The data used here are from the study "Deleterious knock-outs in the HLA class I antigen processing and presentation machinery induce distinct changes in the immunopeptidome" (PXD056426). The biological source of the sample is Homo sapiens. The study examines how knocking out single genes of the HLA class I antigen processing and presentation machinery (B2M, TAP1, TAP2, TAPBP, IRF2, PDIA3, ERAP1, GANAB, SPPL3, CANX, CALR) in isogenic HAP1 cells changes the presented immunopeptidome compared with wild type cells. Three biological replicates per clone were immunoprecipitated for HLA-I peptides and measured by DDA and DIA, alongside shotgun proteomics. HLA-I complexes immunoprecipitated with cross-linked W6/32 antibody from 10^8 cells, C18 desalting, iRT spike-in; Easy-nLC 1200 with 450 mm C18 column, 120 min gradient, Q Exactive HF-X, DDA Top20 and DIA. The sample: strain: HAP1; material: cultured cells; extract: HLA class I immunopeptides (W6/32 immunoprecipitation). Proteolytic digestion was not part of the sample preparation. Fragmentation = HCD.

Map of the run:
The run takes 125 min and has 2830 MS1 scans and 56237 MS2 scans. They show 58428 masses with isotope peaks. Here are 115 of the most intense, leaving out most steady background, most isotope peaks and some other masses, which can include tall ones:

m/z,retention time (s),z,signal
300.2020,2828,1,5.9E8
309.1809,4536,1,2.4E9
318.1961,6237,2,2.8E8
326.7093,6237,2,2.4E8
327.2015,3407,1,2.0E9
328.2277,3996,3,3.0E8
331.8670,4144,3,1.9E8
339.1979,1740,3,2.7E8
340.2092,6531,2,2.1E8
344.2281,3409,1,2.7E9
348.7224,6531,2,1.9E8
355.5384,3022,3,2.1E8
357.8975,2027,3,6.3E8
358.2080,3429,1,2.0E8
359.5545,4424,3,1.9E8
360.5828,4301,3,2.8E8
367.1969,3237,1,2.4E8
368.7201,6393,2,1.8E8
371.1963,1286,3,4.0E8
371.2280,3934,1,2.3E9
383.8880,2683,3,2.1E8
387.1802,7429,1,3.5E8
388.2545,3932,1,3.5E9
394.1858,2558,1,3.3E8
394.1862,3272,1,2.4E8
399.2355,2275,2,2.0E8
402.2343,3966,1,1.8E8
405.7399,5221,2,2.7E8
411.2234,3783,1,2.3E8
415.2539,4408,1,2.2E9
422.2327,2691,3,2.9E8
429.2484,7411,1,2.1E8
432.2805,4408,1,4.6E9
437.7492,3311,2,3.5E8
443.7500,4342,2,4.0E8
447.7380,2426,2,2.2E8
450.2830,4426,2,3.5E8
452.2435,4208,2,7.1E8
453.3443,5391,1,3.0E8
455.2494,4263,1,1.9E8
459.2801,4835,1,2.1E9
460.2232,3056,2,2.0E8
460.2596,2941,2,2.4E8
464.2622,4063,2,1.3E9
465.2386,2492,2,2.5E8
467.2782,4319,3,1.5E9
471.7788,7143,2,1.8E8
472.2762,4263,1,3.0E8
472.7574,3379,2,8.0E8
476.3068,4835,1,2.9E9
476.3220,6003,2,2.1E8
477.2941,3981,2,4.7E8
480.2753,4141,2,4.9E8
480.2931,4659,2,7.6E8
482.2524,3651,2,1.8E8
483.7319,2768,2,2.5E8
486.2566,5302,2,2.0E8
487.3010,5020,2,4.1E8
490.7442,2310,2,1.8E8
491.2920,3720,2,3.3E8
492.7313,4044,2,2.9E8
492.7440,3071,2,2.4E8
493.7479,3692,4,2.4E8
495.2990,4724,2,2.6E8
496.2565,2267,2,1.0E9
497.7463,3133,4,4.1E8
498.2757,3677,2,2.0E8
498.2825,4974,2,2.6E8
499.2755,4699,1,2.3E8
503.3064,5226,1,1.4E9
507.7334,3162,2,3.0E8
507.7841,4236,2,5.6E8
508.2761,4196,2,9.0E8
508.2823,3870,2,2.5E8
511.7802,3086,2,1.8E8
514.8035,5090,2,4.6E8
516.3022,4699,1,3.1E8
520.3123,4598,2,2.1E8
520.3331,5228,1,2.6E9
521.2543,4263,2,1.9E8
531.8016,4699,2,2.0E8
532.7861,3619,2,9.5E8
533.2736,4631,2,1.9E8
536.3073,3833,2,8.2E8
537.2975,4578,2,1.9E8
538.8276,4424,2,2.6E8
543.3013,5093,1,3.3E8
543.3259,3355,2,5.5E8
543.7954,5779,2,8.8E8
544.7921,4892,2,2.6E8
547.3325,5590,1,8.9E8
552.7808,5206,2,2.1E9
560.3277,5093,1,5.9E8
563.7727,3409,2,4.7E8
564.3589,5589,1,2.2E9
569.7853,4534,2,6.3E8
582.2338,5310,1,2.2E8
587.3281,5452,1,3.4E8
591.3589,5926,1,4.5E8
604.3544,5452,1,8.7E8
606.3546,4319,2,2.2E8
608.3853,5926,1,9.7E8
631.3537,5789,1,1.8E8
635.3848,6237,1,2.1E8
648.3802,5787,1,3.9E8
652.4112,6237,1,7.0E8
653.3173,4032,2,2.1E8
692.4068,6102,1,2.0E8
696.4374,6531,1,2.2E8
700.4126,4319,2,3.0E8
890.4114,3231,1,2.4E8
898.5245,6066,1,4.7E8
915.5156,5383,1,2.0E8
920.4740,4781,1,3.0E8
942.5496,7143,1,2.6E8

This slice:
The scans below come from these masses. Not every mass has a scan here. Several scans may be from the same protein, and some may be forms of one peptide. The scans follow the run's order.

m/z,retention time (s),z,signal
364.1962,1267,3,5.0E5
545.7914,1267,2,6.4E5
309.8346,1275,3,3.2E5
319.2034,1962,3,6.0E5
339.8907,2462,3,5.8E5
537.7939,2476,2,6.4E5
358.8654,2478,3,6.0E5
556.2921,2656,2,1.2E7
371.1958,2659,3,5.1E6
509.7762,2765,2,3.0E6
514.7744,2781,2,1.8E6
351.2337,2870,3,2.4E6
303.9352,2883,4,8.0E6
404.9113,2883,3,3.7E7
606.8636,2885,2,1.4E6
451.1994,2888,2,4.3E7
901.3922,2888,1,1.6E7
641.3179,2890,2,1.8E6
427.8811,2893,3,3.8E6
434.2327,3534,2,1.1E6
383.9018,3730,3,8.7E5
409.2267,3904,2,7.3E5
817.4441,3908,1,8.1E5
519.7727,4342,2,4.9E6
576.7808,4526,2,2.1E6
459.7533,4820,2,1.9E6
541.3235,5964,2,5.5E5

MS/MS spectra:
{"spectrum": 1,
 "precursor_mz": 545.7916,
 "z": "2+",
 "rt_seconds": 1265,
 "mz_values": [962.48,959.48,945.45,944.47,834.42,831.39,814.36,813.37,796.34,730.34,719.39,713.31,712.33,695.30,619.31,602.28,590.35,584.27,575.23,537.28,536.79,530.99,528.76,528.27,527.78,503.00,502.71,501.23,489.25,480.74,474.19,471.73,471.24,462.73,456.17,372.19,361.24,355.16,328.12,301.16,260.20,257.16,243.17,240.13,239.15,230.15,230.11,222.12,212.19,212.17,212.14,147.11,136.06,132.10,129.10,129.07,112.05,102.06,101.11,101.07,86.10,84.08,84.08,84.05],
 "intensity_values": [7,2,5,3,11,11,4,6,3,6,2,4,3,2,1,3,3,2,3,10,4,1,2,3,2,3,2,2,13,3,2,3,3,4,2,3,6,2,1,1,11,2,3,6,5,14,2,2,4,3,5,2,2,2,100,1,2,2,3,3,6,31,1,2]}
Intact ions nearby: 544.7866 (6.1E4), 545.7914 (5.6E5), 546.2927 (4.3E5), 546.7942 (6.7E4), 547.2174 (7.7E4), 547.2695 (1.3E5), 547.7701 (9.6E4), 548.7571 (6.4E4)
Leading candidate: KQDETQTKI (high, 99%)
From: Catenin alpha-1 (CTNNA1, P35221)
Ions assigned: 84.08 = imm. K-NH3, 831.39 = b7, 260.20 = y2, 834.42 = y7, 537.28 = precursor-NH3++, 962.48 = y8, 730.34 = b6, 813.37 = b7-H2O, 361.24 = y3, 86.10 = imm. L/I, 240.13 = b2-NH3, 239.15 = b2-H2O, 945.45 = y8-NH3, 814.36 = b7-NH3, 713.31 = b6-NH3, 471.24 = b8-H2O++, 101.07 = imm. Q, 101.11 = a1, 712.33 = b6-H2O, 243.17 = y2-NH3, 590.35 = y5, 602.28 = b5, 372.19 = b3, 471.73 = b8-NH3++, 944.47 = y8-H2O, 719.39 = y6, 257.16 = b2, 501.23 = b4, 132.10 = y1, 84.05 = imm. E-H2O, 584.27 = b5-H2O, 102.06 = imm. E, 959.48 = b8, 355.16 = b3-NH3

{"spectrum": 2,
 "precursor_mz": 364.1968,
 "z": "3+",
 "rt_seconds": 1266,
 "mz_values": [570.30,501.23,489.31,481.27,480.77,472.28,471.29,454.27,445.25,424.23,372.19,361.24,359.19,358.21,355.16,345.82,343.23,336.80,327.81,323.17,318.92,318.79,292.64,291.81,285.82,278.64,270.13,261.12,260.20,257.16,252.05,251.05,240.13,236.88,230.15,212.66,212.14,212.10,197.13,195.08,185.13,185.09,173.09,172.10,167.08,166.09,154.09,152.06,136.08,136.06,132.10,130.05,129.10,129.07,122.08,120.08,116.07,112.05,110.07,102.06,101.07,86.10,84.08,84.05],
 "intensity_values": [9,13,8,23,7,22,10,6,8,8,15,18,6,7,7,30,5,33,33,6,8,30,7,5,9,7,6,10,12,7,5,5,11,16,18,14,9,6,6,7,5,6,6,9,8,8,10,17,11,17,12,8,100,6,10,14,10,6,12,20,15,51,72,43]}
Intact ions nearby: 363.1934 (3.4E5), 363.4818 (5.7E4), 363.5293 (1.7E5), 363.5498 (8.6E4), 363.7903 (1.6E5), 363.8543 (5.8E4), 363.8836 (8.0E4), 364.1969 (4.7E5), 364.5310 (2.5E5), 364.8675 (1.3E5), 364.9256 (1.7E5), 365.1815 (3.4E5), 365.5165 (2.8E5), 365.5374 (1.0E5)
Same neutral mass as scan 1, in a different charge state and at about the same time. The peaks in common include scan 1's b2, b3, b4, y1, y2 and y3.
Leading candidate: KQDETQTKI (high, 99%)
From: Catenin alpha-1 (CTNNA1, P35221)
Ions assigned: 84.08 = imm. K-NH3, 86.10 = imm. L/I, 84.05 = imm. E-H2O, 472.28 = y4-NH3, 102.06 = imm. E, 361.24 = y3, 372.19 = b3, 101.07 = imm. Q, 501.23 = b4, 260.20 = y2, 132.10 = y1, 240.13 = b2-NH3, 471.29 = y4-H2O, 489.31 = y4, 358.21 = int QTK, 292.64 = b5-H2O++, 355.16 = b3-NH3, 257.16 = b2, 343.23 = y3-H2O

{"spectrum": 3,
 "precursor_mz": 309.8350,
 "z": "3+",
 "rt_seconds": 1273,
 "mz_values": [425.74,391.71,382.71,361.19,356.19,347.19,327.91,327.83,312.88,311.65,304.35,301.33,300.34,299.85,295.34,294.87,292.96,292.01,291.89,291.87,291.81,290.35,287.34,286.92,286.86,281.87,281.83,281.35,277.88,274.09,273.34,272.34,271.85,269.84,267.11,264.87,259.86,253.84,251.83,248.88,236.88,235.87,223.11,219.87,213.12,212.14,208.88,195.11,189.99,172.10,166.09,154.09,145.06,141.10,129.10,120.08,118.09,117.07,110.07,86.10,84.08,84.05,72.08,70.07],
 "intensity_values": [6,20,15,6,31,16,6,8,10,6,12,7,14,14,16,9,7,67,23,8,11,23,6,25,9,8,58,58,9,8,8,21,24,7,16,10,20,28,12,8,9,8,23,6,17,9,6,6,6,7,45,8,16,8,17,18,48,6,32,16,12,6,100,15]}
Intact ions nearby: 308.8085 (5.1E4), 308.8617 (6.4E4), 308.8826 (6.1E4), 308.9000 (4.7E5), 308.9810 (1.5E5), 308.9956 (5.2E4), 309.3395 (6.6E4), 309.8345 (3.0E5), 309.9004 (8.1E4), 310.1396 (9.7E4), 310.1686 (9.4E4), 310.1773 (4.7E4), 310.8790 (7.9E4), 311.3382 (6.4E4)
Leading candidate: HETKGSVAV (medium, 70%); or something else (very low, 30%)
From: Probable RNA-binding protein 19 (RBM19, Q9Y4C8), if the peptide is right
Ions assigned: 72.08 = imm. V, 118.09 = y1, 110.07 = imm. H, 267.11 = b2, 84.08 = imm. K-NH3, 84.05 = imm. E-H2O, 311.65 = b6-H2O++, 361.19 = b7-H2O++

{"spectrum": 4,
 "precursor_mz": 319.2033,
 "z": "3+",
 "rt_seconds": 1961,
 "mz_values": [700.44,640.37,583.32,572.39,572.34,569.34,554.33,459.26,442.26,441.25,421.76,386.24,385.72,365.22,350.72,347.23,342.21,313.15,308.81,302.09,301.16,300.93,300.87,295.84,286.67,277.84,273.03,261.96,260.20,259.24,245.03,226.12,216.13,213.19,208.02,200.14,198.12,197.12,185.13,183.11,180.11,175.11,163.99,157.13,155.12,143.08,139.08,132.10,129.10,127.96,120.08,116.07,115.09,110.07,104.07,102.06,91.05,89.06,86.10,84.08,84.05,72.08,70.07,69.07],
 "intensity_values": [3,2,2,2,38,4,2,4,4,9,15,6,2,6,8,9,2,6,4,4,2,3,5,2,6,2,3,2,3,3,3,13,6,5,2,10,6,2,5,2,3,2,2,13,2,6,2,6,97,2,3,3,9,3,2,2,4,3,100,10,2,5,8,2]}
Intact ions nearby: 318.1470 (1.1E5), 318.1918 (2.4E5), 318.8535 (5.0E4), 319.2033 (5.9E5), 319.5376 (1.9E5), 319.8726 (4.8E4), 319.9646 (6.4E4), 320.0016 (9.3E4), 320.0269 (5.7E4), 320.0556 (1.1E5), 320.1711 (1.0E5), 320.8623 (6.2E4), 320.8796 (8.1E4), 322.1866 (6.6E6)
Leading candidate: LAAKPQSKL (high, 99%)
From: Catenin alpha-1 (CTNNA1, P35221)
Ions assigned: 86.10 = imm. L/I, 572.34 = y5, 421.76 = y8++, 157.13 = a2, 226.12 = int PQ, 200.14 = int AK, 84.08 = imm. K-NH3, 441.25 = int KPQS, 115.09 = int AA-CO, 347.23 = y3, 70.07 = imm. P, 350.72 = y6++, 132.10 = y1, 313.15 = int PQS, 286.67 = y5++, 143.08 = int AA, 216.13 = int SK, 386.24 = y7++, 185.13 = b2, 700.44 = y6, 260.20 = y2, 554.33 = y5-H2O, 342.21 = y6-NH3++, 84.05 = imm. Q-NH3

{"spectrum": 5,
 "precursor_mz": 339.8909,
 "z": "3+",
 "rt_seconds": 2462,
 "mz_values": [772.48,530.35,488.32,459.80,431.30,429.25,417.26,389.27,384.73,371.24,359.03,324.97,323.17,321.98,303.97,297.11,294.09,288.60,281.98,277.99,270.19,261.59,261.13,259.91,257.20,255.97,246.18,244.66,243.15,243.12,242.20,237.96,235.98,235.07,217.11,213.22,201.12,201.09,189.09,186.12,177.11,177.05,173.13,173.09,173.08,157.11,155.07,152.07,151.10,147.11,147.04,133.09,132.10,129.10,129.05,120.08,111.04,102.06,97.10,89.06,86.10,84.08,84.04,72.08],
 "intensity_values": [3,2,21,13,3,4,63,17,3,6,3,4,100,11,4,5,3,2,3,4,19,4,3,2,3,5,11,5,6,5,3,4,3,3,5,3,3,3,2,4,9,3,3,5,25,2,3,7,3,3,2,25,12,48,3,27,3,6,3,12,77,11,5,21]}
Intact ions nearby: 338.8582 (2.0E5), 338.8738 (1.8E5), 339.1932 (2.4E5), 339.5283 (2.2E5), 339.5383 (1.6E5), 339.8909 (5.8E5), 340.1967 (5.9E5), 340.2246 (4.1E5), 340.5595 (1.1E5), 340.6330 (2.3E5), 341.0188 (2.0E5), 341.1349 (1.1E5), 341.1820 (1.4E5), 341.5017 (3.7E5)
Leading candidate: RLFIGGKKV (high, 99%)
From: Ceramide glucosyltransferase (UGCG, Q16739)
Ions assigned: 86.10 = imm. L/I, 417.26 = b3, 120.08 = imm. F, 488.32 = y5, 72.08 = imm. V, 270.19 = b2, 389.27 = a3, 246.18 = y2, 84.08 = imm. K-NH3, 243.15 = int GGK, 371.24 = int GGKK, 244.66 = y5++, 242.20 = a2, 431.30 = y4, 772.48 = b7, 530.35 = b4

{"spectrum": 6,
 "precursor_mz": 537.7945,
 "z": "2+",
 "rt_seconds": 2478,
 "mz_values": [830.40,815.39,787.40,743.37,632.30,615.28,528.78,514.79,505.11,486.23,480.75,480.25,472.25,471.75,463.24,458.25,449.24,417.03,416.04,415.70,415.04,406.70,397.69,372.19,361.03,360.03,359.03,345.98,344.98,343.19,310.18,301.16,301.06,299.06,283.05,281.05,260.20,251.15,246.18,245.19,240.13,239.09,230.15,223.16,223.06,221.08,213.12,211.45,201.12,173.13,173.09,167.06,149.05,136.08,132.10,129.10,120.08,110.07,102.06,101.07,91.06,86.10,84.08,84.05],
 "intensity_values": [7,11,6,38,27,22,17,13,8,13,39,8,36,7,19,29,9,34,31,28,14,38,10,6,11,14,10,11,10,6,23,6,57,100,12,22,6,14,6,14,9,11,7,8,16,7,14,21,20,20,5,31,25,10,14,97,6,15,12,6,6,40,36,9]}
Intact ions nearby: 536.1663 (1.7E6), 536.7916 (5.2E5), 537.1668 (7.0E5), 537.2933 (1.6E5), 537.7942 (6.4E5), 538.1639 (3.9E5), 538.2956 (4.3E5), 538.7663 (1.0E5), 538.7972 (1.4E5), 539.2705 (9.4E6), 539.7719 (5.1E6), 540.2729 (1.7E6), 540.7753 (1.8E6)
Leading candidate: REAEEKSLL (fairly high, 95%)
From: Protein GPR108 (GPR108, Q9NPR9)
Ions assigned: 86.10 = imm. L/I, 743.37 = b6, 406.70 = b7-H2O++, 472.25 = b8++, 84.08 = imm. K-NH3, 415.70 = b7++, 615.28 = b5, 463.24 = b8-H2O++, 528.78 = precursor-H2O++, 132.10 = y1, 245.19 = y2, 486.23 = b4, 102.06 = imm. E, 84.05 = imm. E-H2O, 830.40 = b7, 372.19 = b6++

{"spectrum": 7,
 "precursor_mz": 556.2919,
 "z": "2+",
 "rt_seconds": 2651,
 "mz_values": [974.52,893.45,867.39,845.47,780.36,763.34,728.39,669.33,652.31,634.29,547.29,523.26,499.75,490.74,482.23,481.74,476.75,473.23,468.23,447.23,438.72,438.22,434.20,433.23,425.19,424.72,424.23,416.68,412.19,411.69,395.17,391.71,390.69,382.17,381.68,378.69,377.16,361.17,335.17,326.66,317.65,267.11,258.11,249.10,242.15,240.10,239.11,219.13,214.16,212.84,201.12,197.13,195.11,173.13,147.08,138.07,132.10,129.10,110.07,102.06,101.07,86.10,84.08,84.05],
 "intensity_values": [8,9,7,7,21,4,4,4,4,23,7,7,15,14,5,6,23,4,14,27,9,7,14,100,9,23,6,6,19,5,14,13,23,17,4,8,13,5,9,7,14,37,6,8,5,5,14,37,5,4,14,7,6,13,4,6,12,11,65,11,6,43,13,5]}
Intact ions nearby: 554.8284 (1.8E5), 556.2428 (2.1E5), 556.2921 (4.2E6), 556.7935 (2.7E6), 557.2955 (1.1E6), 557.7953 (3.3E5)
Leading candidate: HEQKEQISL (high, 99%)
From: Serine/threonine-protein phosphatase 2A regulatory subunit B'' subunit beta (PPP2R3B, Q9Y5P8)
Ions assigned: 110.07 = imm. H, 86.10 = imm. L/I, 219.13 = y2, 267.11 = b2, 447.23 = b7++, 634.29 = b5-H2O, 390.69 = b6++, 780.36 = b6, 382.17 = b6-NH3++, 239.11 = a2, 201.12 = y2-H2O, 317.65 = b5-H2O++, 490.74 = b8++, 395.17 = b3, 377.16 = b3-H2O, 84.08 = imm. K-NH3, 132.10 = y1, 102.06 = imm. E, 893.45 = b7, 438.72 = b7-NH3++, 974.52 = y8, 249.10 = b2-H2O, 523.26 = b4, 438.22 = b7-H2O++, 326.66 = b5++, 547.29 = precursor-H2O++, 845.47 = y7, 481.74 = b8-H2O++, 258.11 = int EQ, 101.07 = imm. Q, 482.23 = b8-NH3++, 84.05 = imm. E-H2O, 242.15 = int QI, 214.16 = int QI-CO, 240.10 = int EQ-H2O, 381.68 = b6-H2O++, 652.31 = b5, 763.34 = b6-NH3

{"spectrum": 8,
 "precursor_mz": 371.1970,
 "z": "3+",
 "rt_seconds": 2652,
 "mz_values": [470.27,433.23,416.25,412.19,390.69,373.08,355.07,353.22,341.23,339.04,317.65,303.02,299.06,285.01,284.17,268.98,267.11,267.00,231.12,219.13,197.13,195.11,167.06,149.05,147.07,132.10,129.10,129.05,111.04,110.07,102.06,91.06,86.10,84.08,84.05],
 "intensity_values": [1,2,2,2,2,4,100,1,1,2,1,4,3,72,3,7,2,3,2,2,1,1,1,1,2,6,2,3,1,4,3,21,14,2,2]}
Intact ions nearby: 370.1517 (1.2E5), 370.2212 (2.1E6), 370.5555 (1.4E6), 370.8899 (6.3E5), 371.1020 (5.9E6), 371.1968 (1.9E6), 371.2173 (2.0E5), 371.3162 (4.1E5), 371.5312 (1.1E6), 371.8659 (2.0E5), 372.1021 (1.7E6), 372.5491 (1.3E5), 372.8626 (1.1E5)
Same neutral mass as scan 7, in a different charge state and at about the same time. Shared peaks include scan 7's b2, b6++, y1 and y2.
Leading candidate: HEQKEQISL (fairly high, 90%)
From: Serine/threonine-protein phosphatase 2A regulatory subunit B'' subunit beta (PPP2R3B, Q9Y5P8)
Ions assigned: 86.10 = imm. L/I, 132.10 = y1, 110.07 = imm. H, 102.06 = imm. E, 267.11 = b2, 390.69 = b6++, 219.13 = y2, 84.08 = imm. K-NH3, 84.05 = imm. E-H2O, 317.65 = b5-H2O++

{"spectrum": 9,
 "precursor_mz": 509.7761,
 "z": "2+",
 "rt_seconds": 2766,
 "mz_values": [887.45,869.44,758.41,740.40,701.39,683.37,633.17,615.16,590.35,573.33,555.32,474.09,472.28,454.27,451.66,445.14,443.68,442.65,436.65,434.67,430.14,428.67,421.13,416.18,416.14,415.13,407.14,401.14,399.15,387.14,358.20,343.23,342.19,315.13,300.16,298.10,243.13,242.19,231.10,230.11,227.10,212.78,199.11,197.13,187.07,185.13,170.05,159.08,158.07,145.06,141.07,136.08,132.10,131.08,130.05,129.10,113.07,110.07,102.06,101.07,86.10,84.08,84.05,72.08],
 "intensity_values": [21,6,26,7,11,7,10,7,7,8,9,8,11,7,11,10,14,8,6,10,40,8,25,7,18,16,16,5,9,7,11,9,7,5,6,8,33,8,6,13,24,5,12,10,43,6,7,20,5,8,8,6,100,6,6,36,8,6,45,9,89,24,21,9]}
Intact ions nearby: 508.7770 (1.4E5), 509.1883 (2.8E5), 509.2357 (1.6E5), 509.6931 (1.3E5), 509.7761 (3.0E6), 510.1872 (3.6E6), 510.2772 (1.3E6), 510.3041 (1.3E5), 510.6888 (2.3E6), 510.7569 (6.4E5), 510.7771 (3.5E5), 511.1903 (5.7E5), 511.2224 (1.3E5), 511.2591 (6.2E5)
Leading candidate: KLTETQGEL (high, 99%)
From: Small kinetochore-associated protein (KNSTRN, Q9Y448)
Ions assigned: 132.10 = y1, 86.10 = imm. L/I, 102.06 = imm. E, 243.13 = y2-H2O, 758.41 = b7, 84.08 = imm. K-NH3, 887.45 = b8, 84.05 = imm. E-H2O, 701.39 = b6, 472.28 = b4, 555.32 = b5-H2O, 101.07 = imm. Q, 343.23 = b3, 573.33 = b5, 242.19 = b2, 740.40 = b7-H2O, 454.27 = b4-H2O, 416.18 = int ETQG, 342.19 = b6-H2O++, 683.37 = b6-H2O, 869.44 = b8-H2O, 300.16 = y3-H2O, 315.13 = int QGE

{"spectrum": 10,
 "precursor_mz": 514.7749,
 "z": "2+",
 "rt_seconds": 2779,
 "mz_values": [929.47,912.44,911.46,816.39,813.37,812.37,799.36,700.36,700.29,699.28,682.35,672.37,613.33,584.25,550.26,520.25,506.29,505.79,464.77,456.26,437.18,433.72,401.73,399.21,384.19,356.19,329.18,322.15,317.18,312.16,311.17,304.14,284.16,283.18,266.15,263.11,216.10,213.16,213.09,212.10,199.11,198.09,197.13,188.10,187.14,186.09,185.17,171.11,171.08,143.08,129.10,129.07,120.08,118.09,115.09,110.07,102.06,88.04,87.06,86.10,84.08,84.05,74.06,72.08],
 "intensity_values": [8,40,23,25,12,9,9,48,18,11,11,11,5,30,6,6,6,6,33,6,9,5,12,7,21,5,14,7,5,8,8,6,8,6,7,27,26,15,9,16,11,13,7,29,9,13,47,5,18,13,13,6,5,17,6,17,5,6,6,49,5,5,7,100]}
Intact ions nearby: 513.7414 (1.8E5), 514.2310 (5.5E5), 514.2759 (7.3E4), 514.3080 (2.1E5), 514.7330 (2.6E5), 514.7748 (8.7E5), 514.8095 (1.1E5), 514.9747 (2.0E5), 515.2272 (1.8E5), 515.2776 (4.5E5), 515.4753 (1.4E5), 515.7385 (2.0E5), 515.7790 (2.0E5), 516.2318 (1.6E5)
Leading candidate: VLDRESPNV (high, 99%)
From: Cadherin-2 (CDH2, P19022)
Ions assigned: 72.08 = imm. V, 86.10 = imm. L/I, 700.36 = b6, 185.17 = a2, 912.44 = y8-NH3, 816.39 = y7, 911.46 = b8, 118.09 = y1, 212.10 = int PN, 213.16 = b2, 329.18 = y3, 682.35 = b6-H2O, 672.37 = a6, 799.36 = y7-NH3, 929.47 = y8, 311.17 = y3-H2O, 312.16 = y3-NH3, 399.21 = b7++, 88.04 = imm. D, 87.06 = imm. N, 613.33 = b5, 84.05 = imm. E-H2O, 102.06 = imm. E

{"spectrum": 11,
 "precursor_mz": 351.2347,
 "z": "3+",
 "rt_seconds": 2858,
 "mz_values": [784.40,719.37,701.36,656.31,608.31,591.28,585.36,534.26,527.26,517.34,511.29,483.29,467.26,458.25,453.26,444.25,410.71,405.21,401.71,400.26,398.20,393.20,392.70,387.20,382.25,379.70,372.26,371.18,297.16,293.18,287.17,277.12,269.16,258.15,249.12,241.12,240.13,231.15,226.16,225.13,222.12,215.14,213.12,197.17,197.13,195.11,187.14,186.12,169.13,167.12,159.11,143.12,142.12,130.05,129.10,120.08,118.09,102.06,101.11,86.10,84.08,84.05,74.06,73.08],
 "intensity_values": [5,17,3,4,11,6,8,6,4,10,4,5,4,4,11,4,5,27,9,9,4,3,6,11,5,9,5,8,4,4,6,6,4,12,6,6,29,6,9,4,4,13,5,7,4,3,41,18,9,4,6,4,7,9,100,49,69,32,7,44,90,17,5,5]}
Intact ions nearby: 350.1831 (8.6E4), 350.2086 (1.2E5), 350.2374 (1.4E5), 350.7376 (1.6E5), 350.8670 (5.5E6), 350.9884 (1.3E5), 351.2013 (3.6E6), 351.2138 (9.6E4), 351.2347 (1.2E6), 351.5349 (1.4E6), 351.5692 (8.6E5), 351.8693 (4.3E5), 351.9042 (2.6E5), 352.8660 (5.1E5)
Leading candidate: KLPKPLEKV (medium, 70%); or something else (very low, 30%)
From: G2/mitotic-specific cyclin-B1 (CCNB1, P14635), if the peptide is right
Ions assigned: 84.08 = imm. K-NH3, 118.09 = y1, 86.10 = imm. L/I, 102.06 = imm. E, 84.05 = imm. E-H2O, 585.36 = y5, 101.11 = a1, 293.18 = y5++
Probable second peptide in the scan: KEFEGKTLV, charge 3, m/z 350.87; its peaks: 258.15 = b2, 405.21 = b3, 517.34 = y5, 534.26 = b4, 591.28 = b5, 719.37 = b6

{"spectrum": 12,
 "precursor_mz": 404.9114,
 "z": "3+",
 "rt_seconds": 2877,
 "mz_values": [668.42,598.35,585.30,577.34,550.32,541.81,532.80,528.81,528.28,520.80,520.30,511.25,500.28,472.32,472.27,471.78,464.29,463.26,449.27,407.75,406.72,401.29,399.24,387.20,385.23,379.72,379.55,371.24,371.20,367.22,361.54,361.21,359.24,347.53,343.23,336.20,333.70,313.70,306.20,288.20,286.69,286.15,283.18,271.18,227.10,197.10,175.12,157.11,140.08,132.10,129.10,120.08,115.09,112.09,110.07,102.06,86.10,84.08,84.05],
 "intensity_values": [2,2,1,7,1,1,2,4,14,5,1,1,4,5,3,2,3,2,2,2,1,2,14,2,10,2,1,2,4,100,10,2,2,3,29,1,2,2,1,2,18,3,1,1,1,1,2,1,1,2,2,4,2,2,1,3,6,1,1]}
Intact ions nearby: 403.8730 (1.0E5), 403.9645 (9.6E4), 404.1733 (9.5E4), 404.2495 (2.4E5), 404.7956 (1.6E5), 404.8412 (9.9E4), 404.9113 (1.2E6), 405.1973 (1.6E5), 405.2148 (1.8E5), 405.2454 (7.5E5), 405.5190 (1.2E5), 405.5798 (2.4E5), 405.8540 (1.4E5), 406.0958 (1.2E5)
Leading candidate: REIEGRAIRL (high, 99%)
From: Nucleolin (NCL, P19338)
Ions assigned: 343.23 = y6++, 399.24 = b3, 528.28 = b4, 86.10 = imm. L/I, 472.32 = y4, 500.28 = a4, 528.81 = y9++, 371.20 = b6++, 286.15 = b2, 464.29 = y8++, 102.06 = imm. E, 463.26 = b8++, 668.42 = y6-NH3, 112.09 = imm. R-NH3, 132.10 = y1, 532.80 = b9-NH3++, 407.75 = y7++, 401.29 = y3, 371.24 = a3, 288.20 = y2, 306.20 = y5-NH3++, 511.25 = b4-NH3, 84.05 = imm. E-H2O, 271.18 = y2-NH3, 585.30 = b5, 406.72 = b7++, 520.30 = y9-NH3++

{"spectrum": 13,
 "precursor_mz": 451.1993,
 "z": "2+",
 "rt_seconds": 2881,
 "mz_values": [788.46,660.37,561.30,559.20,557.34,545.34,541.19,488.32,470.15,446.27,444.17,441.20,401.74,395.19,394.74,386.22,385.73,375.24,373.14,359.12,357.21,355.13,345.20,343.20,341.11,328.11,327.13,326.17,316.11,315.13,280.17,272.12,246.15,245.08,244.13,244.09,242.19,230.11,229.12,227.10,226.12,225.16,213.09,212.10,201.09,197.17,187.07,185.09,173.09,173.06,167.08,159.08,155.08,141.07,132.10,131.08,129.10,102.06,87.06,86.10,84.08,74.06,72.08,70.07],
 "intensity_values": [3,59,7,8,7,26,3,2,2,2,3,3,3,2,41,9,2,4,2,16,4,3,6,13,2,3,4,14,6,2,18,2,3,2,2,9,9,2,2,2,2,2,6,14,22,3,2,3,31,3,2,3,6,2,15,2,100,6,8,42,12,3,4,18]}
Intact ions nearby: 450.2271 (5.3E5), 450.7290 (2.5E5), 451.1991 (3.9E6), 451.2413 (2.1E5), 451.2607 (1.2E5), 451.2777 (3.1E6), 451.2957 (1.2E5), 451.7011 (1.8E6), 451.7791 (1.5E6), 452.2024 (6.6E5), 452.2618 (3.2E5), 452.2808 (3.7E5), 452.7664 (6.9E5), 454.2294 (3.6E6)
Leading candidate: AEDGADPNL (high, 99%)
From: G2/mitotic-specific cyclin-B1 (CCNB1, P14635)
Ions assigned: 86.10 = imm. L/I, 173.09 = a2, 201.09 = b2, 70.07 = imm. P, 359.12 = int DGAD, 132.10 = y1, 326.17 = y3-NH3, 343.20 = y3, 244.09 = int DGA, 559.20 = b6, 87.06 = imm. N, 102.06 = imm. E, 316.11 = b3, 327.13 = int DPN, 246.15 = y2, 541.19 = b6-H2O, 444.17 = b5, 355.13 = b4-H2O, 441.20 = y4-NH3, 373.14 = b4, 229.12 = y2-NH3

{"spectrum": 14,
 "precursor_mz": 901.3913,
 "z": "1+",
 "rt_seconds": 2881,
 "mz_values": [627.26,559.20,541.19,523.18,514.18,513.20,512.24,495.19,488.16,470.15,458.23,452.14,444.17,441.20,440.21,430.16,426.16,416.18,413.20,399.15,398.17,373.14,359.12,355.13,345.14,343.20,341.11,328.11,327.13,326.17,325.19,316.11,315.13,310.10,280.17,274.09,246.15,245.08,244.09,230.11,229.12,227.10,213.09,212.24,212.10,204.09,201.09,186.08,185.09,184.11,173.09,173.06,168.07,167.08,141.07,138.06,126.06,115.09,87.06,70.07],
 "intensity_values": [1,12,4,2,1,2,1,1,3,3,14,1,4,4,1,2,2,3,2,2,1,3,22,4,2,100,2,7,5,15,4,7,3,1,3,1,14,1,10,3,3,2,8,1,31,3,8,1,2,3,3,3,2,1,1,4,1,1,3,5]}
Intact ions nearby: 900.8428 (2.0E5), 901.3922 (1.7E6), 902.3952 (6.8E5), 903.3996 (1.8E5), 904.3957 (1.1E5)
The same neutral mass as scan 13, at another charge and at about the same time. Recurring here: scan 13's b2, b3, b4, b5, b6, y2 and y3.
Leading candidate: AEDGADPNL (high, 99%)
From: G2/mitotic-specific cyclin-B1 (CCNB1, P14635)
Ions assigned: 343.20 = y3, 212.10 = int PN, 359.12 = int DGAD, 458.23 = y4, 246.15 = y2, 559.20 = b6, 244.09 = int DGA, 213.09 = int DP, 201.09 = b2, 316.11 = b3, 327.13 = int DPN, 70.07 = imm. P, 541.19 = b6-H2O, 444.17 = b5, 355.13 = b4-H2O, 441.20 = y4-NH3, 325.19 = y3-H2O, 373.14 = b4, 173.06 = int DG, 184.11 = int PN-CO, 87.06 = imm. N, 416.18 = a5, 173.09 = a2, 345.14 = a4, 185.09 = int DP-CO, 426.16 = b5-H2O, 440.21 = y4-H2O, 398.17 = int ADPN, 245.08 = int ED, 512.24 = y5-NH3

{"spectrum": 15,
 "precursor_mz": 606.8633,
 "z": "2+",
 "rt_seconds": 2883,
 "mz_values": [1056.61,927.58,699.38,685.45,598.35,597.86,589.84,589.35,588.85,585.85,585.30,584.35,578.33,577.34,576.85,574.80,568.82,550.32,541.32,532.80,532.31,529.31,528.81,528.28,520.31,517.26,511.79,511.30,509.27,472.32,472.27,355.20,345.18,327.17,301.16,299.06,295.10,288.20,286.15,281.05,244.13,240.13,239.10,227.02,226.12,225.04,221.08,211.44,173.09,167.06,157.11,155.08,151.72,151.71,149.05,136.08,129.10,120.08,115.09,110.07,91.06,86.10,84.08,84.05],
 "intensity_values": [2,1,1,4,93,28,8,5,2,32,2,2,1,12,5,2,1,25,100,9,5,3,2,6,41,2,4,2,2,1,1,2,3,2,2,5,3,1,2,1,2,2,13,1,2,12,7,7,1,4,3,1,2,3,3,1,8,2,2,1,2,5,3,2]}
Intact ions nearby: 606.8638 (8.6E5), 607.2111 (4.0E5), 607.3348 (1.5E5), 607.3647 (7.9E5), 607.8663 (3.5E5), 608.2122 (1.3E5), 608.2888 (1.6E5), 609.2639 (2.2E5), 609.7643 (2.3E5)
Same neutral mass as scan 12, at another charge and at about the same time. The peaks in common include that scan's b2, b4, b5, y2, y4 and y9++.
Leading candidate: REIEGRAIRL (high, 99%)
From: Nucleolin (NCL, P19338)
Ions assigned: 541.32 = b9++, 598.35 = precursor-NH3++, 597.86 = precursor-H2O++, 532.80 = b9-NH3++, 528.28 = b4, 532.31 = b9-H2O++, 86.10 = imm. L/I, 685.45 = y6, 529.31 = y9++ iso1, 286.15 = b2, 528.81 = y9++, 84.05 = imm. E-H2O, 1056.61 = y9, 585.30 = b5, 927.58 = y8, 472.32 = y4, 288.20 = y2

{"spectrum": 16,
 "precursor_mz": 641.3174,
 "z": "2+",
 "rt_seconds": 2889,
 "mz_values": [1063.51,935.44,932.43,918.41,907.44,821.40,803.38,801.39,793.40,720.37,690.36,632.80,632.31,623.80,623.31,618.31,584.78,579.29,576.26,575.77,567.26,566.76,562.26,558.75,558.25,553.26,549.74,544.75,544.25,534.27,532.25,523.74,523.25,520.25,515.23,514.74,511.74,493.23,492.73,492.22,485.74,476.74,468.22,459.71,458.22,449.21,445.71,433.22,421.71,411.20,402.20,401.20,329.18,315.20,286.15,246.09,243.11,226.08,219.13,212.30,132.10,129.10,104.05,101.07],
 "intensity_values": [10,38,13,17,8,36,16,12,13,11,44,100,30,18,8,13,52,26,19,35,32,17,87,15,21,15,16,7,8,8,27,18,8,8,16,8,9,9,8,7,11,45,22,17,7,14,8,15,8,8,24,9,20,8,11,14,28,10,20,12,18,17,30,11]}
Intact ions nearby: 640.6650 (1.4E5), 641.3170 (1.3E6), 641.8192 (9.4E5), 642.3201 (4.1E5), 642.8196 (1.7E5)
Leading candidate: REFEKMNQSL (high, 99%)
From: DNA mismatch repair protein Msh6 (MSH6, P52701)
Ions assigned: 632.80 = precursor-NH3++, 562.26 = b4, 690.36 = b5, 935.44 = b7, 821.40 = b6, 575.77 = b9++, 567.26 = b9-NH3++, 104.05 = imm. M, 632.31 = precursor-H2O++, 243.11 = int NQ, 532.25 = b8++, 402.20 = b6-H2O++, 468.22 = b7++, 219.13 = y2, 329.18 = y3-H2O, 523.74 = b8-NH3++, 132.10 = y1, 459.71 = b7-NH3++, 566.76 = b9-H2O++, 918.41 = b7-NH3, 803.38 = b6-H2O, 433.22 = b3, 246.09 = int MN, 793.40 = a6, 101.07 = imm. Q, 286.15 = b2, 720.37 = y6, 1063.51 = b8, 907.44 = a7, 523.25 = b8-H2O++, 534.27 = a4, 411.20 = b6++, 544.25 = b4-H2O

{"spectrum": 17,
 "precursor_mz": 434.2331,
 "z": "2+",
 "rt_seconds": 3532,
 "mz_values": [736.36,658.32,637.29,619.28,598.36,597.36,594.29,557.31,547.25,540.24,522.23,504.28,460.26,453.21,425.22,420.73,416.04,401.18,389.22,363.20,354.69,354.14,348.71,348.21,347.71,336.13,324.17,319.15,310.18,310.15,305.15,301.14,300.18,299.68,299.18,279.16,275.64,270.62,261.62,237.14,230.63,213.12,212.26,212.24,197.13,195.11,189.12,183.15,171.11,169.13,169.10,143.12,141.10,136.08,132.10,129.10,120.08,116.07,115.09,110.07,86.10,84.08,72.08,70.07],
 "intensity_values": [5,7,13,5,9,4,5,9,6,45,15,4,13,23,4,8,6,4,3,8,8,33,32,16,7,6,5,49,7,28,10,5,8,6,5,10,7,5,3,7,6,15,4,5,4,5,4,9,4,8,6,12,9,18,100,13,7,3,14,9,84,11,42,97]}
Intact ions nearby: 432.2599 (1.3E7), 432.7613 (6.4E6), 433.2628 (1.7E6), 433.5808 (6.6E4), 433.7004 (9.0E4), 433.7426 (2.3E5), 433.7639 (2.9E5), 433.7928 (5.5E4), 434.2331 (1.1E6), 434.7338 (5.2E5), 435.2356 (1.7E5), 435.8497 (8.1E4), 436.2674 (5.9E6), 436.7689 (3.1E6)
Leading candidate: SEHVSPVL (fairly high, 95%)
From: Mitoguardin 2 (MIGA2, Q7L4E1)
Ions assigned: 132.10 = y1, 70.07 = imm. P, 86.10 = imm. L/I, 319.15 = b6++, 540.24 = b5, 72.08 = imm. V, 354.14 = b3, 310.15 = b6-H2O++, 453.21 = b4, 522.23 = b5-H2O, 637.29 = b6, 110.07 = imm. H, 169.13 = int PV-CO, 237.14 = int HV, 336.13 = b3-H2O, 736.36 = b7, 619.28 = b6-H2O, 270.62 = b5++, 324.17 = int HVS, 425.22 = a4, 197.13 = int PV, 261.62 = b5-H2O++

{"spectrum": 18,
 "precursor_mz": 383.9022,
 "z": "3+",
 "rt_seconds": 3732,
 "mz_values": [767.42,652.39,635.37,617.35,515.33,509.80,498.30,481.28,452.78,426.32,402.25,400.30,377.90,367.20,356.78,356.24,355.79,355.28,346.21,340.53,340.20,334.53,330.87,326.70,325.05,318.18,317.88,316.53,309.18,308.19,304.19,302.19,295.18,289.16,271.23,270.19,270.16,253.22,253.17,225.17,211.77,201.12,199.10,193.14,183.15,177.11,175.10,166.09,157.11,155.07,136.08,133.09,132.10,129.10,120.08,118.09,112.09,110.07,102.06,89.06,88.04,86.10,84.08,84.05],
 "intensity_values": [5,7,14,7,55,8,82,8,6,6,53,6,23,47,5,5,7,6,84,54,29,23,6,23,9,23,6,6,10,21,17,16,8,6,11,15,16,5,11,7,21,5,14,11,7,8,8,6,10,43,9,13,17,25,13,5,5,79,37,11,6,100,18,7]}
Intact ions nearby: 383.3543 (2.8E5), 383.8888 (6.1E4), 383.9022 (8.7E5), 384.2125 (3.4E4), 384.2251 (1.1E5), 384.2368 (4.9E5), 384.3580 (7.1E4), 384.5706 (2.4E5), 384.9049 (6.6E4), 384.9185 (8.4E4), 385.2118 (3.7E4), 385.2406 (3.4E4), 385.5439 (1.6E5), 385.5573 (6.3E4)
Leading candidate: RLIDHIRNL (high, 99%)
From: UDP-GalNAc:beta-1,3-N-acetylgalactosaminyltransferase 2 (B3GALNT2, Q8NCR0)
Ions assigned: 86.10 = imm. L/I, 498.30 = b4, 110.07 = imm. H, 515.33 = y4, 402.25 = y3, 377.90 = precursor-H2O+++, 326.70 = y5++, 318.18 = b5++, 132.10 = y1, 270.19 = b2, 635.37 = b5, 253.17 = b2-NH3, 309.18 = b5-H2O++, 481.28 = b4-NH3, 509.80 = b8++, 617.35 = b5-H2O, 652.39 = y5, 88.04 = imm. D, 355.28 = a3, 452.78 = b7++, 767.42 = y6, 112.09 = imm. R-NH3

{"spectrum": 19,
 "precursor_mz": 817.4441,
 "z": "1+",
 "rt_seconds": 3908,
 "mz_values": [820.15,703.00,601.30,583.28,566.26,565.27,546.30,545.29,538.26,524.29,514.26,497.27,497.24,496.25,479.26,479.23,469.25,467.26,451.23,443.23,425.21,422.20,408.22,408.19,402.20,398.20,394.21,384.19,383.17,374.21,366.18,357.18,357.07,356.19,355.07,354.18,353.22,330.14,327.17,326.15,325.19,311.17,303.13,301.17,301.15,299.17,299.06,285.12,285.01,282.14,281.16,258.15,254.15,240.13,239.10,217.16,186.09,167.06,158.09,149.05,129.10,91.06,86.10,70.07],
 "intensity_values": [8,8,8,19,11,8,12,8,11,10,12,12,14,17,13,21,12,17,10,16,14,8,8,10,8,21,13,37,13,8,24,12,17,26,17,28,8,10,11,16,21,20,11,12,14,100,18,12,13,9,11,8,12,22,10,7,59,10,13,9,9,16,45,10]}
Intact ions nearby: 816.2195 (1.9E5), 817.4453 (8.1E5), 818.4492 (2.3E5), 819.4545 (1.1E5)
Leading candidate: NAIGSASVV (high, 99%)
From: Neuroplastin (NPTN, Q9Y639)
Ions assigned: 299.17 = b3, 186.09 = b2, 86.10 = imm. L/I, 356.19 = b4, 240.13 = int IGS-H2O, 583.28 = b7-H2O, 496.25 = b6-H2O, 443.23 = b5, 497.24 = b6-NH3, 425.21 = b5-H2O, 158.09 = a2, 514.26 = b6, 303.13 = int GSAS, 258.15 = int IGS, 601.30 = b7, 217.16 = y2

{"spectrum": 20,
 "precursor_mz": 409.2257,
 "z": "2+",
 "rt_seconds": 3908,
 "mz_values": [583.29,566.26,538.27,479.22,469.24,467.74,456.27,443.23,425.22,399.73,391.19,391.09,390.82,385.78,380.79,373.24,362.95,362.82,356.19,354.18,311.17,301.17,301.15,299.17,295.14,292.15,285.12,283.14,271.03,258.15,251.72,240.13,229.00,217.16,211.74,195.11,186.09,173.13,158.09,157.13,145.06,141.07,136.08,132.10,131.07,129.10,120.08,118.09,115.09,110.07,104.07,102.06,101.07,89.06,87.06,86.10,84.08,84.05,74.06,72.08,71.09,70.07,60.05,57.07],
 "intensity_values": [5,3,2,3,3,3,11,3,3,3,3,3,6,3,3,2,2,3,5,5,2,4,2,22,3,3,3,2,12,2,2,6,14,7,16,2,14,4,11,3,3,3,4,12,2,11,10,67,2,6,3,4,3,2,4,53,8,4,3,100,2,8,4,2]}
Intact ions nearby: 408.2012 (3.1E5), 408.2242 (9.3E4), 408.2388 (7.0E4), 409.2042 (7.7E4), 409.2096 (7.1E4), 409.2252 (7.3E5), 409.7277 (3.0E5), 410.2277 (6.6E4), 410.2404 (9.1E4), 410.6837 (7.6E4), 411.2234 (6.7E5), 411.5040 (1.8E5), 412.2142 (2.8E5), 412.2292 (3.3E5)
The same neutral mass as scan 19, at another charge and at about the same time. The peaks in common include scan 19's b2, b3, b4, b5 and y2.
Leading candidate: NAIGSASVV (high, 99%)
From: Neuroplastin (NPTN, Q9Y639)
Ions assigned: 72.08 = imm. V, 118.09 = y1, 86.10 = imm. L/I, 299.17 = b3, 186.09 = b2, 158.09 = a2, 217.16 = y2, 240.13 = int IGS-H2O, 356.19 = b4, 583.29 = b7-H2O, 87.06 = a1, 60.05 = imm. S, 145.06 = int GS, 443.23 = b5, 425.22 = b5-H2O, 258.15 = int IGS

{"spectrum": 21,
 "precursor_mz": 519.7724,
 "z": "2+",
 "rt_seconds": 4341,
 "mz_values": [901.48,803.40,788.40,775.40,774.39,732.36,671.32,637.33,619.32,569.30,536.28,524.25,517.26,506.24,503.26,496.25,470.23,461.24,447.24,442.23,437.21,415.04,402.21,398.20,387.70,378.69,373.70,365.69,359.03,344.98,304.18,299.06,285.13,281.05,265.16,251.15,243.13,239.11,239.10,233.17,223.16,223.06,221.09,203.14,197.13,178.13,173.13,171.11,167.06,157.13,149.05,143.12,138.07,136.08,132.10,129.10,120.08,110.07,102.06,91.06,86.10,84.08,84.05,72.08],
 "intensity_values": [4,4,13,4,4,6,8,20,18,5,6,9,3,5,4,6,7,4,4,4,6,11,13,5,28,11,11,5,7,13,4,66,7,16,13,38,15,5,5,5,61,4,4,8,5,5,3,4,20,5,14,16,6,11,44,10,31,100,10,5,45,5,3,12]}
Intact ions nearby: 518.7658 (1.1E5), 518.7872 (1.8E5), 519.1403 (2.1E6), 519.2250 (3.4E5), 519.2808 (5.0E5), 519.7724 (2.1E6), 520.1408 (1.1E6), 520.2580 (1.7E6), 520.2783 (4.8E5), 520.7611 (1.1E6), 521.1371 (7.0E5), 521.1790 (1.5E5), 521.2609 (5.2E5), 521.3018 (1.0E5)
Leading candidate: HIADVTHFV (high, 99%)
From: DIS3-like exonuclease 1 (DIS3L, Q8TF46)
Ions assigned: 110.07 = imm. H, 223.16 = a2, 86.10 = imm. L/I, 251.15 = b2, 120.08 = imm. F, 387.70 = b7++, 637.33 = b6, 619.32 = b6-H2O, 402.21 = y3, 788.40 = y7, 265.16 = y2, 72.08 = imm. V, 378.69 = b7-H2O++, 285.13 = int HF, 536.28 = b5, 437.21 = b4, 239.11 = int TH, 901.48 = y8, 304.18 = b3-H2O, 775.40 = b7 iso1, 774.39 = b7, 503.26 = y4, 461.24 = b8++

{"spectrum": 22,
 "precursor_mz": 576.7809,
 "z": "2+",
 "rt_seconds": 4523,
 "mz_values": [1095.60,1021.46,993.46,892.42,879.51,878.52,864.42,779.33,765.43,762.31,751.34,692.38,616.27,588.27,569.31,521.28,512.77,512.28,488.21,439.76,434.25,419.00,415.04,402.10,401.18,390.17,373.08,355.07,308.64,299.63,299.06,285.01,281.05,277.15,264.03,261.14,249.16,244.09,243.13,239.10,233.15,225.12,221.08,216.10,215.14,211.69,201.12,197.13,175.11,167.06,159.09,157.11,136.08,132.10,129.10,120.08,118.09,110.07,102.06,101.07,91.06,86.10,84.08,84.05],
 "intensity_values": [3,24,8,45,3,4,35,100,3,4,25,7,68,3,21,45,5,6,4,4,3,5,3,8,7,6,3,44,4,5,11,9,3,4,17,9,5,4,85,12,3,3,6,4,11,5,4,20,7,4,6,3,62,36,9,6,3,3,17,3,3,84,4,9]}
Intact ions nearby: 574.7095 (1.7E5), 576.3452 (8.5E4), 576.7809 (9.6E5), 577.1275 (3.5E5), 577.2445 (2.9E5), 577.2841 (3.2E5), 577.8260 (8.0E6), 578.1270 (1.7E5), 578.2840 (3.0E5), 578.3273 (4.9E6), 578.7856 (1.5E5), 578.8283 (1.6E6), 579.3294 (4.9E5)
Leading candidate: REDSQYLEL (high, 99%)
From: Mitochondrial potassium channel (CCDC51, Q96ER9)
Ions assigned: 779.33 = b6, 243.13 = y2-H2O, 86.10 = imm. L/I, 616.27 = b5, 136.08 = imm. Y, 892.42 = b7, 132.10 = y1, 864.42 = a7, 751.34 = a6, 1021.46 = b8, 102.06 = imm. E, 84.05 = imm. E-H2O, 261.14 = y2, 993.46 = a8, 401.18 = b3, 390.17 = b6++, 249.16 = int YL-CO, 299.63 = b5-H2O++, 277.15 = int YL, 216.10 = int SQ, 308.64 = b5++, 488.21 = b4, 762.31 = b6-NH3, 101.07 = imm. Q, 588.27 = a5

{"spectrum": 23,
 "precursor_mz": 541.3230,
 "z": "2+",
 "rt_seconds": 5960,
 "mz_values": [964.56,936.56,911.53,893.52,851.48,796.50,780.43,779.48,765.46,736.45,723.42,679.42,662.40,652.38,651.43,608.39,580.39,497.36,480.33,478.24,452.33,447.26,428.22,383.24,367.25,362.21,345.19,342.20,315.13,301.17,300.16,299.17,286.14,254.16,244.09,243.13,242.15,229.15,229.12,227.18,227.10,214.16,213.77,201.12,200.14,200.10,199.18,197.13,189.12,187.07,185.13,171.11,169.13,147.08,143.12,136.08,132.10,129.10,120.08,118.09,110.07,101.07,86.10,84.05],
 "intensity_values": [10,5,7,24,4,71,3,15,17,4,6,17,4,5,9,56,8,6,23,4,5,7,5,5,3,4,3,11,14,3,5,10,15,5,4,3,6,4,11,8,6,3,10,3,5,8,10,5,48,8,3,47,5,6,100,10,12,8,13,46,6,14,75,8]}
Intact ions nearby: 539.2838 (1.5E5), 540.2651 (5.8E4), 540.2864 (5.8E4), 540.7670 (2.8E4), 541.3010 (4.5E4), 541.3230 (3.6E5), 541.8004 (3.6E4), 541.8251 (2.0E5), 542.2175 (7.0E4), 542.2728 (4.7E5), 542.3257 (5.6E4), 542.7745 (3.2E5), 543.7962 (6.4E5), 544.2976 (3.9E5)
Leading candidate: GLDPRLLQAV (high, 99%)
From: Probable ATP-dependent RNA helicase DDX56 (DDX56, Q9NY93)
Ions assigned: 143.12 = a2, 86.10 = imm. L/I, 796.50 = y7, 608.39 = int PRLLQ, 189.12 = y2, 171.11 = b2, 118.09 = y1, 893.52 = b8, 480.33 = int PRLL, 765.46 = b7, 679.42 = int PRLLQA, 779.48 = y7-NH3, 286.14 = b3, 101.07 = imm. Q, 229.12 = int LD, 964.56 = b9, 199.18 = int LL-CO, 299.17 = y3-H2O, 200.10 = int QA, 227.18 = int LL, 84.05 = imm. Q-NH3, 447.26 = b8++, 911.53 = y8, 242.15 = int LQ, 936.56 = a9, 652.38 = b6, 300.16 = y3-NH3, 383.24 = b7++, 254.16 = int PR, 214.16 = int LQ-CO, 367.25 = int PRL, 201.12 = int LD-CO

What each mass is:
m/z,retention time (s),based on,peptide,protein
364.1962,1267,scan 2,KQDETQTKI,CTNNA1
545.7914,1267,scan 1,KQDETQTKI,CTNNA1
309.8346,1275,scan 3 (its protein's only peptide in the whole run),HETKGSVAV (uncertain),"RBM19, if the peptide is right (rests on one peptide)"
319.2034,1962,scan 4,LAAKPQSKL,CTNNA1
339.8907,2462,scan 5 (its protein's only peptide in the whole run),RLFIGGKKV,UGCG (rests on one peptide)
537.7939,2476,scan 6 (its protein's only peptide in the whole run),REAEEKSLL,GPR108 (rests on one peptide)
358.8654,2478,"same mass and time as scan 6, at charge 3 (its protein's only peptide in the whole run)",REAEEKSLL,GPR108 (rests on one peptide)
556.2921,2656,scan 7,HEQKEQISL,PPP2R3B
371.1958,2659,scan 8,HEQKEQISL,PPP2R3B
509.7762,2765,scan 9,KLTETQGEL,KNSTRN
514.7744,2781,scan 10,VLDRESPNV,CDH2
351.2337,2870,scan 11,KLPKPLEKV (uncertain),"CCNB1, if the peptide is right"
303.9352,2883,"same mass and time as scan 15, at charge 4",REIEGRAIRL,NCL
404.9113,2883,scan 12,REIEGRAIRL,NCL
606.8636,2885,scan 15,REIEGRAIRL,NCL
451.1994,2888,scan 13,AEDGADPNL,CCNB1
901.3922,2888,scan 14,AEDGADPNL,CCNB1
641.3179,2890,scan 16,REFEKMNQSL,MSH6
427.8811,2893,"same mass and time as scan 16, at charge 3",REFEKMNQSL,MSH6
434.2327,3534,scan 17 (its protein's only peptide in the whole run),SEHVSPVL,MIGA2 (rests on one peptide)
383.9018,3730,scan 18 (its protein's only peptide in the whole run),RLIDHIRNL,B3GALNT2 (rests on one peptide)
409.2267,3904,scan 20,NAIGSASVV,NPTN
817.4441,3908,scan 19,NAIGSASVV,NPTN
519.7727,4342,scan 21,HIADVTHFV,DIS3L
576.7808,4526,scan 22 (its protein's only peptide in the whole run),REDSQYLEL,CCDC51 (rests on one peptide)
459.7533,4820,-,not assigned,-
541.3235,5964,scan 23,GLDPRLLQAV,DDX56

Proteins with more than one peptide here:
- Scans 1, 2 and 4: 2 peptides of Catenin alpha-1 (CTNNA1, P35221). These scans cover residues 471-479 and 874-882 of its 906 residues.